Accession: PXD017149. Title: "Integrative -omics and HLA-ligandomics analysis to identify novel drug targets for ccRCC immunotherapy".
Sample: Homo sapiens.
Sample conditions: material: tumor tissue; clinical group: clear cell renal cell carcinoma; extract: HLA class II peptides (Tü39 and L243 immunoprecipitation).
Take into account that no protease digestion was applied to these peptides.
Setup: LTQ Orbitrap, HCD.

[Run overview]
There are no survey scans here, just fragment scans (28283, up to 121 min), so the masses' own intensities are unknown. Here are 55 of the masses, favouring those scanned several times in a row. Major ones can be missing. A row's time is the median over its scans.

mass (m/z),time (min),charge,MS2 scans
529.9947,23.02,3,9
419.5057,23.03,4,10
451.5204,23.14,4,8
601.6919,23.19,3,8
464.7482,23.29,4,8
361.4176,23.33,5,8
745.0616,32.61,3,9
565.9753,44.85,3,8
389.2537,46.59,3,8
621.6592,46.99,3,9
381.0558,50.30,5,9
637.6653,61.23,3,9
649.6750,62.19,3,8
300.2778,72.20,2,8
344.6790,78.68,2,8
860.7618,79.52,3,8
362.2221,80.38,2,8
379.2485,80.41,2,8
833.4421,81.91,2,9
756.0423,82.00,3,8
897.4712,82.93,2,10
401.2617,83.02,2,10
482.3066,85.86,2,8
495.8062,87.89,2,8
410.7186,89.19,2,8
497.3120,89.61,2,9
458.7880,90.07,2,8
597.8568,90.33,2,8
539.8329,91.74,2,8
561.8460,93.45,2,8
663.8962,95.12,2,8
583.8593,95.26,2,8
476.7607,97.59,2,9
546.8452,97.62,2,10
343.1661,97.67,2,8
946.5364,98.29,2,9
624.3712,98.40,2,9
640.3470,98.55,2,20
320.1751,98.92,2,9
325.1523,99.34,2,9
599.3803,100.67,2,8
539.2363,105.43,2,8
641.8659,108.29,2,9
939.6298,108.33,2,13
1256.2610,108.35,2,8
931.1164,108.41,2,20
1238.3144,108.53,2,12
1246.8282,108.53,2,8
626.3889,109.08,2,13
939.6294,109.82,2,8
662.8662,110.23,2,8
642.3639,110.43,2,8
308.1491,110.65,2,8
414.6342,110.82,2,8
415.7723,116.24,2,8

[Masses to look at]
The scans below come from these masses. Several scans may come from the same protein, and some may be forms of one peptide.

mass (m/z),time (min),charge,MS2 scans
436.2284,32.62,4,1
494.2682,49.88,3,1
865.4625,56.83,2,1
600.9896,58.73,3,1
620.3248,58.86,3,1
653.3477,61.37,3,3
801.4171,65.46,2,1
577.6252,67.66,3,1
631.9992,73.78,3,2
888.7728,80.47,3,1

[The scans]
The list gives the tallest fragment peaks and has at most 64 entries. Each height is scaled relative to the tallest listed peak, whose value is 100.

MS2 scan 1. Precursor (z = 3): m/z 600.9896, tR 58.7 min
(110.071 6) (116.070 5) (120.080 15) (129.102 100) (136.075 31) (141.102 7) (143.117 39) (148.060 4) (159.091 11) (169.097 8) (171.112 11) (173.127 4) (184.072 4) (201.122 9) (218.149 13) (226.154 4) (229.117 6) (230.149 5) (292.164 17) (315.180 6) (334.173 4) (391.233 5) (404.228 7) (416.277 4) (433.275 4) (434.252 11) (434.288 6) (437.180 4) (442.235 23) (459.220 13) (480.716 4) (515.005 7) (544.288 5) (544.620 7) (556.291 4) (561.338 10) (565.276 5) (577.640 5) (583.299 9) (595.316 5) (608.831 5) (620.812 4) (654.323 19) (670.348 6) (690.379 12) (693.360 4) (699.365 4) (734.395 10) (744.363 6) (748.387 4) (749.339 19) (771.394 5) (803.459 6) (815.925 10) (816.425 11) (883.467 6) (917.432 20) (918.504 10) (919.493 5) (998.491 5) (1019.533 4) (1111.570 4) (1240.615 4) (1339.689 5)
Ranking: {"GIYKVEIDTKSYWKA": "99%"}
Annotation: 218.149 y2+, 404.228 y3+, 654.323 y5+, 883.467 y7+, 442.235 y7++, 998.491 y8+, 1111.570 y9+, 556.291 y9++, 1240.615 y10+, 620.812 y10++, 1339.689 y11+, 670.348 y11++, 734.395 y12++, 815.925 y13++, 544.288 y13+++, 171.112 b2+, 334.173 b3+, 561.338 b5+, 690.379 b6+, 803.459 b7+, 1019.533 b9+, 699.365 b12++, 201.122 y2-NH3+, 608.831 b11-H2O++, 143.117 a2+, 595.316 precursor-NH3+++, 229.117 internal-VE, 230.149 internal-TK, 292.164 internal-YK, 315.180 internal-WK, 391.233 internal-YKV, 437.180 internal-SYW, 565.276 internal-KSYW, 136.075 immonium Y, 159.091 immonium W, 544.620 y13+++ M+1, 816.425 y13++ M+1

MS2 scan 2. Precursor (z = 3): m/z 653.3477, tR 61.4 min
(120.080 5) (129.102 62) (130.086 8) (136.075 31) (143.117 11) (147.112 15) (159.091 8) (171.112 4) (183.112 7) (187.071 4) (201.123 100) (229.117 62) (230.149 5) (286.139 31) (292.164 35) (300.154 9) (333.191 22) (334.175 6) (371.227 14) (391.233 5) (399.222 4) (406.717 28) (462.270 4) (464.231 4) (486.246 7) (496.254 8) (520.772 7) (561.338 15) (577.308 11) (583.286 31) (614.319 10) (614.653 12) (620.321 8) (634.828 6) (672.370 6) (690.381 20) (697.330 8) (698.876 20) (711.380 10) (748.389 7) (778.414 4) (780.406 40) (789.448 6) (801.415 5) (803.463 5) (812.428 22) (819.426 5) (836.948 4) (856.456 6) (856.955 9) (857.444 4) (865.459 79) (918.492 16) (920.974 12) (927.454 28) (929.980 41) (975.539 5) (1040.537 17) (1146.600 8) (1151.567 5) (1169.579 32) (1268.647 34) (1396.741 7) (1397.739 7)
Ranking: {"VEGIYKVEIDTKSYWK": "65%", "VEGLYKVELDTKSYWK": "30%"}
Mass alone cannot separate the I and L versions.
Annotation (top candidate): 147.112 y1+, 333.191 y2+, 496.254 y3+, 583.286 y4+, 711.380 y5+, 812.428 y6+, 406.717 y6++, 927.454 y7+, 464.231 y7++, 1040.537 y8+, 520.772 y8++, 1169.579 y9+, 1268.647 y10+, 634.828 y10++, 1396.741 y11+, 698.876 y11++, 780.406 y12++, 836.948 y13++, 865.459 y14++, 577.308 y14+++, 929.980 y15++, 620.321 y15+++, 229.117 b2+, 286.139 b3+, 399.222 b4+, 690.381 b6+, 789.448 b7+, 918.492 b8+, 1146.600 b10+, 129.102 y1-H2O+, 130.086 y1-NH3+, 1151.567 y9-H2O+, 856.456 y14-H2O++, 920.974 y15-H2O++, 672.370 b6-H2O+, 201.123 a2+, 371.227 a4+, 143.117 internal-GI-CO, 171.112 internal-GI, 187.071 internal-EG, 230.149 internal-TK, 292.164 internal-YK, 300.154 internal-EGI, 334.175 internal-GIY, 391.233 internal-YKV, 462.270 internal-GIYK, 136.075 immonium Y, 159.091 immonium W, 856.955 y14-H2O++ M+1, 1397.739 y11+ M+1

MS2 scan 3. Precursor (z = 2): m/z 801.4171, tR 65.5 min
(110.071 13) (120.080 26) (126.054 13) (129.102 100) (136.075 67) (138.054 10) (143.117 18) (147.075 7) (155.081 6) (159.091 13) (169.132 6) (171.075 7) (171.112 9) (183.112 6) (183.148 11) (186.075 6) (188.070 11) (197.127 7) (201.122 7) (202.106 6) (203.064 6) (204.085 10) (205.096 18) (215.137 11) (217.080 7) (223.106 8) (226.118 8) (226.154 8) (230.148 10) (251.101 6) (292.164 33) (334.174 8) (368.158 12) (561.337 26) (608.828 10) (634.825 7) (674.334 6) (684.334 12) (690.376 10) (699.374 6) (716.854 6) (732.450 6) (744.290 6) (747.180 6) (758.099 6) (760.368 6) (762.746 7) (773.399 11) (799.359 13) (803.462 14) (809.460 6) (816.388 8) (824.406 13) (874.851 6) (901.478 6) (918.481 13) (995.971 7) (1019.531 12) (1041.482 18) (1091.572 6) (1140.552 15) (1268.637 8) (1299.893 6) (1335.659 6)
Compared with scan 1, the neutral mass is about 199.13 Da lighter. Recurring here: that scan's b2+, b3+, b5+, b6+, b7+, b9+ and b12++. Shifted by that mass: scan 1's y3+ to 205.096 (y1+ here), y7+ to 684.334 (y5+ here), y8+ to 799.359 (y6+ here), y10+ to 1041.482 (y8+ here), y11+ to 1140.552 (y9+ here).
Ranking: {"GIYKVEIDTKSYW": "65%", "GLYKVELDTKSYW": "30%"}
Mass alone cannot separate the I and L versions.
Annotation (top candidate): 205.096 y1+, 368.158 y2+, 684.334 y5+, 799.359 y6+, 1041.482 y8+, 1140.552 y9+, 1268.637 y10+, 634.825 y10++, 171.112 b2+, 334.174 b3+, 561.337 b5+, 690.376 b6+, 803.462 b7+, 918.481 b8+, 1019.531 b9+, 699.374 b12++, 608.828 b11-H2O++, 143.117 a2+, 217.080 internal-DT, 223.106 internal-SY-CO, 230.148 internal-TK, 251.101 internal-SY, 292.164 internal-YK, 136.075 immonium Y, 159.091 immonium W

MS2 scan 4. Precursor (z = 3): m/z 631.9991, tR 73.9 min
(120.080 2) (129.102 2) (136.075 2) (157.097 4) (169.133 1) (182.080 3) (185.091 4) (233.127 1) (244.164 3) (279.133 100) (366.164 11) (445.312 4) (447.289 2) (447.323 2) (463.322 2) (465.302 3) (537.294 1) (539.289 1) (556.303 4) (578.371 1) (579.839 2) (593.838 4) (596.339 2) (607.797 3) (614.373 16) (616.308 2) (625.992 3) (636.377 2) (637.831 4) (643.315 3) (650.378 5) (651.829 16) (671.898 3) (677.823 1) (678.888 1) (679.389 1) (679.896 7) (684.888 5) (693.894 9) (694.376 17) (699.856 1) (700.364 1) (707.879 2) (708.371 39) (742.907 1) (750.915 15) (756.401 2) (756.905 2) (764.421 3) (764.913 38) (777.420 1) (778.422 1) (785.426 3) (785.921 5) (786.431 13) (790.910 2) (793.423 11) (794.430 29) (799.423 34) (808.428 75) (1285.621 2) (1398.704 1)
Ranking: {"NDSGPRRYTIAALLSPY": "90%"}
Annotation: 182.080 y1+, 279.133 y2+, 366.164 y3+, 616.308 b11++, 651.829 b12++, 708.371 b13++, 764.913 b14++, 808.428 b15++, 607.797 b11-NH3++, 1285.621 b12-NH3+, 643.315 b12-NH3++, 1398.704 b13-NH3+, 699.856 b13-NH3++, 756.401 b14-NH3++, 799.423 b15-H2O++, 625.992 precursor-H2O+++, 157.097 internal-SP-CO, 185.091 internal-SP, 136.075 immonium Y, 700.364 b13-NH3++ M+1, 756.905 b14-NH3++ M+1

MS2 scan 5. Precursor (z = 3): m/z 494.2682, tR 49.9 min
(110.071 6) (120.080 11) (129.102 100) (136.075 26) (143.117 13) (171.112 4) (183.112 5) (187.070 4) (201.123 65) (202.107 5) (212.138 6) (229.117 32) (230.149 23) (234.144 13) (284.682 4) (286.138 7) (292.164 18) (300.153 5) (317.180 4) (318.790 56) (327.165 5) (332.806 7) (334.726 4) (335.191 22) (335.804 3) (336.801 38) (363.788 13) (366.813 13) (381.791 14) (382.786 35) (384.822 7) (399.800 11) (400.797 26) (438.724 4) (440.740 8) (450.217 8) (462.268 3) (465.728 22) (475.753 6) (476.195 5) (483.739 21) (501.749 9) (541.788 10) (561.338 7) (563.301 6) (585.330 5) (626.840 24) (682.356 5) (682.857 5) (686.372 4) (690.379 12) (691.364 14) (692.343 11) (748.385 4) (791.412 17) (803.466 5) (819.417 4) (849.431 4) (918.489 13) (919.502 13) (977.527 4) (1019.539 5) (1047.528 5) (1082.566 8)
Ranking: {"VEGIYKVEIDTKS": "65%", "VEGLYKVELDTKS": "30%"}
Mass alone cannot separate the I and L versions.
Annotation (top candidate): 234.144 y2+, 335.191 y3+, 450.217 y4+, 563.301 y5+, 692.343 y6+, 791.412 y7+, 919.502 y8+, 1082.566 y9+, 541.788 y9++, 626.840 y11++, 691.364 y12++, 229.117 b2+, 286.138 b3+, 690.379 b6+, 918.489 b8+, 317.180 y3-H2O+, 682.356 y12-H2O++, 201.123 a2+, 300.153 internal-EGI, 462.268 internal-GIYK, 136.075 immonium Y, 682.857 y12-H2O++ M+1

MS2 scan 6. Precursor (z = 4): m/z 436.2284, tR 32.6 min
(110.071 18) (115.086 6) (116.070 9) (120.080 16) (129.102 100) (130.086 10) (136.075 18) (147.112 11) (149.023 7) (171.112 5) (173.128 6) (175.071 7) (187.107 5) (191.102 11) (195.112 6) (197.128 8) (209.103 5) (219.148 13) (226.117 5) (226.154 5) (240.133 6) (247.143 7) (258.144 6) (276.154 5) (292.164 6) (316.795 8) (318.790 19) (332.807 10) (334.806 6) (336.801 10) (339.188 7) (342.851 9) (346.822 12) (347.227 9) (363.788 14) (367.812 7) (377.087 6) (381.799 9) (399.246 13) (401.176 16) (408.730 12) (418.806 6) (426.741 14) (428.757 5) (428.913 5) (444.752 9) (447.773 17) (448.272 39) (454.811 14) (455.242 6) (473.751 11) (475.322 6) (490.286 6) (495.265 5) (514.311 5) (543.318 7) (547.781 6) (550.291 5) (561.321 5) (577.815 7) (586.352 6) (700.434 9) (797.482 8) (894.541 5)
Ranking: no confident match

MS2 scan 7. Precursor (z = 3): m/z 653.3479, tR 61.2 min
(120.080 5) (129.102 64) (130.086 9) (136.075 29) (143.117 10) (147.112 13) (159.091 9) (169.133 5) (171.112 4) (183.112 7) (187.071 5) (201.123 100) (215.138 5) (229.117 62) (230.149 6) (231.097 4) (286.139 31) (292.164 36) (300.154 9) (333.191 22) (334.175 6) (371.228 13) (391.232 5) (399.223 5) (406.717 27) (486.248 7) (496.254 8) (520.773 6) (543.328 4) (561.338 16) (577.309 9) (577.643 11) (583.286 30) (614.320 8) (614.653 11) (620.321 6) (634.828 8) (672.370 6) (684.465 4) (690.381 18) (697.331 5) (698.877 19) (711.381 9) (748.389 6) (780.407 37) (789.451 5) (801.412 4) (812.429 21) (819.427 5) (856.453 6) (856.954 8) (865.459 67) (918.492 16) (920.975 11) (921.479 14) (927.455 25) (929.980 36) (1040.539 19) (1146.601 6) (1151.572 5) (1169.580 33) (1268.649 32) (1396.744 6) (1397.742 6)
Ranking: {"VEGIYKVEIDTKSYWK": "65%", "VEGLYKVELDTKSYWK": "30%"}
Mass alone cannot separate the I and L versions.
Annotation (top candidate): 147.112 y1+, 333.191 y2+, 496.254 y3+, 583.286 y4+, 711.381 y5+, 812.429 y6+, 406.717 y6++, 927.455 y7+, 1040.539 y8+, 520.773 y8++, 1169.580 y9+, 1268.649 y10+, 634.828 y10++, 1396.744 y11+, 698.877 y11++, 780.407 y12++, 865.459 y14++, 577.309 y14+++, 929.980 y15++, 620.321 y15+++, 229.117 b2+, 286.139 b3+, 399.223 b4+, 690.381 b6+, 789.451 b7+, 918.492 b8+, 1146.601 b10+, 129.102 y1-H2O+, 130.086 y1-NH3+, 1151.572 y9-H2O+, 856.453 y14-H2O++, 856.954 y14-NH3++, 920.975 y15-H2O++, 672.370 b6-H2O+, 201.123 a2+, 371.228 a4+, 143.117 internal-GI-CO, 171.112 internal-GI, 187.071 internal-EG, 230.149 internal-TK, 292.164 internal-YK, 300.154 internal-EGI, 334.175 internal-GIY, 391.232 internal-YKV, 136.075 immonium Y, 159.091 immonium W, 577.643 y14+++ M+1, 921.479 y15-H2O++ M+1, 1397.742 y11+ M+1

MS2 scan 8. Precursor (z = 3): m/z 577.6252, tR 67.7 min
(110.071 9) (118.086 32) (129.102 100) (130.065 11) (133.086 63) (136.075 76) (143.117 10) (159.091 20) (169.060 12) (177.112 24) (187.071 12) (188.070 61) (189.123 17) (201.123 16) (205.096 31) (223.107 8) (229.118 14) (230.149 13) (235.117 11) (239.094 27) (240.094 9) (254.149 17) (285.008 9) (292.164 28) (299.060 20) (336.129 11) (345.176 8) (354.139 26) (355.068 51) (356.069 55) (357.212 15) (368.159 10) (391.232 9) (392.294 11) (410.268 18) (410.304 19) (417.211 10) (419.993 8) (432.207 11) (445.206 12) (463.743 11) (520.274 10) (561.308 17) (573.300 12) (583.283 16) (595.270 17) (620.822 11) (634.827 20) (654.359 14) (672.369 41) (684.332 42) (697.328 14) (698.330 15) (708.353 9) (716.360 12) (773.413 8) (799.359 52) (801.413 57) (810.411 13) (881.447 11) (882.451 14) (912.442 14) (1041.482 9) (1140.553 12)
Ranking: {"EGIYKVEIDTKSYW": "65%", "EGLYKVELDTKSYW": "30%"}
Mass alone cannot separate the I and L versions.
Annotation (top candidate): 205.096 y1+, 368.159 y2+, 583.283 y4+, 684.332 y5+, 799.359 y6+, 912.442 y7+, 1041.482 y8+, 1140.553 y9+, 634.827 y10++, 716.360 y11++, 801.413 y13++, 187.071 b2+, 169.060 b2-H2O+, 445.206 b4-H2O+, 573.300 b5-H2O+, 672.369 b6-H2O+, 345.176 internal-DTK, 357.212 internal-KVE, 391.232 internal-YKV, 432.207 internal-DTKS, 520.274 internal-YKVE, 136.075 immonium Y, 159.091 immonium W
Likely also present: DTHPFVIAKTELSTAV (3+, m/z 576.98): 118.086 y1+, 189.123 y2+, 354.139 b3+, 697.328 b6+, 810.411 b7+, 881.447 b8+

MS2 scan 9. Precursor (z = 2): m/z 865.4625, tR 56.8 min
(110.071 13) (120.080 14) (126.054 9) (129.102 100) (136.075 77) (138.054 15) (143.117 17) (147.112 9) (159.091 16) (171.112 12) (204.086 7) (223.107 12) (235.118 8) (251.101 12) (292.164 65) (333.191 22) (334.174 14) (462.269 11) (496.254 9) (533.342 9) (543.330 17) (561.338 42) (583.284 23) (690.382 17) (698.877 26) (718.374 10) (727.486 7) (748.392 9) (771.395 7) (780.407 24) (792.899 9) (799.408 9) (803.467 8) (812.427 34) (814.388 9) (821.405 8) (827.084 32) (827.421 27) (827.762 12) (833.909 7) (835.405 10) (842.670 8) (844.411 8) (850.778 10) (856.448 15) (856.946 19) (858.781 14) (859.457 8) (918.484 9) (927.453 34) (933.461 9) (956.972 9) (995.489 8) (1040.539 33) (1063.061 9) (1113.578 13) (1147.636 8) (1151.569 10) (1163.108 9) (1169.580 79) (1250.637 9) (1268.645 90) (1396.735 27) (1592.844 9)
Compared with scan 1, the neutral mass is about 71.04 Da lighter. Shared peaks include that scan's b2+, b3+, b5+, b6+ and b7+. Moved by the same mass: that scan's y2+ to 147.112 (y1+ here), y3+ to 333.191 (y2+ here), y5+ to 583.284 (y4+ here), y7+ to 812.427 (y6+ here), y8+ to 927.453 (y7+ here).
Ranking: {"GIYKVEIDTKSYWK": "65%", "GLYKVELDTKSYWK": "30%"}
Mass alone cannot separate the I and L versions.
Annotation (top candidate): 147.112 y1+, 333.191 y2+, 496.254 y3+, 583.284 y4+, 812.427 y6+, 927.453 y7+, 1040.539 y8+, 1169.580 y9+, 1268.645 y10+, 1396.735 y11+, 698.877 y11++, 780.407 y12++, 171.112 b2+, 334.174 b3+, 462.269 b4+, 561.338 b5+, 690.382 b6+, 803.467 b7+, 918.484 b8+, 1147.636 b10+, 129.102 y1-H2O+, 1151.569 y9-H2O+, 1250.637 y10-H2O+, 771.395 y12-H2O++, 543.330 b5-H2O+, 143.117 a2+, 533.342 a5+, 856.448 precursor-H2O++, 856.946 precursor-NH3++, 223.107 internal-SY-CO, 251.101 internal-SY, 292.164 internal-YK, 136.075 immonium Y, 159.091 immonium W

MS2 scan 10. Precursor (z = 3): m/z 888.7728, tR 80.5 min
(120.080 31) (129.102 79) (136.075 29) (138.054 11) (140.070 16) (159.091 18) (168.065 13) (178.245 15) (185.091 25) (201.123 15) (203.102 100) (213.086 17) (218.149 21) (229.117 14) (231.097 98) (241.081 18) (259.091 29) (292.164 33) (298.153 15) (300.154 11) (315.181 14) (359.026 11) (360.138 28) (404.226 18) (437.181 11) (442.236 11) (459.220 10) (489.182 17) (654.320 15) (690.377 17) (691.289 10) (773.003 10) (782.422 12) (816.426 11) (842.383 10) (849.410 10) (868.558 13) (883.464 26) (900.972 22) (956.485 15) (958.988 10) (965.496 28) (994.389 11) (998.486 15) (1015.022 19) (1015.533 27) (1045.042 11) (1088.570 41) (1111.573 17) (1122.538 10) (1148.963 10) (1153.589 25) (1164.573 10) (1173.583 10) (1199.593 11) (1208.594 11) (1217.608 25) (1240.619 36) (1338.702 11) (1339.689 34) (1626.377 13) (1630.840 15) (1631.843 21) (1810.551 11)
Compared with scan 1, the neutral mass is about 863.35 Da heavier. The peaks in common include that scan's y3+, y5+, y7+, y7++, y8+, y9+, y10+ and y11+.
Ranking: {"TEEEFVEGIYKVEIDTKSYWKA": "99%"}
Annotation: 218.149 y2+, 404.226 y3+, 654.320 y5+, 782.422 y6+, 883.464 y7+, 442.236 y7++, 998.486 y8+, 1111.573 y9+, 1240.619 y10+, 1339.689 y11+, 1630.840 y13+, 900.972 y15++, 965.496 y16++, 1015.022 y17++, 1088.570 y18++, 1217.608 y20++, 231.097 b2+, 360.138 b3+, 489.182 b4+, 201.123 y2-NH3+, 956.485 y16-H2O++, 1208.594 y20-H2O++, 213.086 b2-H2O+, 1122.538 b19-NH3++, 203.102 a2+, 229.117 internal-VE, 241.081 internal-EE-H2O, 259.091 internal-EE, 292.164 internal-YK, 300.154 internal-EGI, 315.181 internal-WK, 437.181 internal-SYW, 120.080 immonium F, 136.075 immonium Y, 159.091 immonium W, 1631.843 y13+ M+1

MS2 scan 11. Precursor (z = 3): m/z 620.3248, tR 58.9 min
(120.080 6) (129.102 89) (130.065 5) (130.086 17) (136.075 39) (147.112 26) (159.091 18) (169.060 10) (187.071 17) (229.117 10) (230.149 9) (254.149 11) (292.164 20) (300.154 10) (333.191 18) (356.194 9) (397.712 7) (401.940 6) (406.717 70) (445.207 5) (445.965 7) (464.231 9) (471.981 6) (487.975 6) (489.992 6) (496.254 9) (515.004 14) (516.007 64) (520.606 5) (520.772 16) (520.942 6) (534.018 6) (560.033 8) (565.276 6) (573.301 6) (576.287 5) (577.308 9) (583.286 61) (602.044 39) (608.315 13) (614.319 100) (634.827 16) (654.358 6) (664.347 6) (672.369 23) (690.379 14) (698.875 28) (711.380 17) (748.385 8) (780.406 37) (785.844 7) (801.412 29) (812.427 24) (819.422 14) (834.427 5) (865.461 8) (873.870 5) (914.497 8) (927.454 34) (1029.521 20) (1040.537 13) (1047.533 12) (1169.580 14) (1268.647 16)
Ranking: {"EGIYKVEIDTKSYWK": "65%", "EGLYKVELDTKSYWK": "30%"}
Mass alone cannot separate the I and L versions.
Annotation (top candidate): 147.112 y1+, 333.191 y2+, 496.254 y3+, 583.286 y4+, 711.380 y5+, 356.194 y5++, 812.427 y6+, 406.717 y6++, 927.454 y7+, 464.231 y7++, 1040.537 y8+, 520.772 y8++, 1169.580 y9+, 1268.647 y10+, 634.827 y10++, 698.875 y11++, 780.406 y12++, 520.606 y12+++, 865.461 y14++, 577.308 y14+++, 187.071 b2+, 300.154 b3+, 690.379 b6+, 819.422 b7+, 1047.533 b9+, 129.102 y1-H2O+, 130.086 y1-NH3+, 565.276 y4-H2O+, 397.712 y6-H2O++, 576.287 y9-H2O++, 169.060 b2-H2O+, 445.207 b4-H2O+, 573.301 b5-H2O+, 672.369 b6-H2O+, 801.412 b7-H2O+, 914.497 b8-H2O+, 1029.521 b9-H2O+, 614.319 precursor-H2O+++, 229.117 internal-VE, 230.149 internal-TK, 292.164 internal-YK, 136.075 immonium Y, 159.091 immonium W, 520.942 y12+++ M+1

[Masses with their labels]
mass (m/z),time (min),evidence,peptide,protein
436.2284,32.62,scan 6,unknown,-
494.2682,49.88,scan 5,VEGIYKVEIDTKS (I or L uncertain),TTR
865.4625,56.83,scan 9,GIYKVEIDTKSYWK (I or L uncertain),TTR
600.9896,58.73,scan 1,GIYKVEIDTKSYWKA,TTR
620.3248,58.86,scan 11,EGIYKVEIDTKSYWK (I or L uncertain),TTR
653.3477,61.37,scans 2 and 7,VEGIYKVEIDTKSYWK (I or L uncertain),TTR
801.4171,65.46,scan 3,GIYKVEIDTKSYW (I or L uncertain),TTR
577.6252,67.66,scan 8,EGIYKVEIDTKSYW (I or L uncertain),TTR
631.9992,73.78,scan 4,NDSGPRRYTIAALLSPY,TTR
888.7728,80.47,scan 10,TEEEFVEGIYKVEIDTKSYWKA,TTR

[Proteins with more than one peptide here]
- Scans 1, 2, 3, 4, 5, 7, 8, 9, 10 and 11: 9 peptides of Transthyretin (TTR, P02766). These scans cover residues 80-101 and 118-134 of its 147 residues.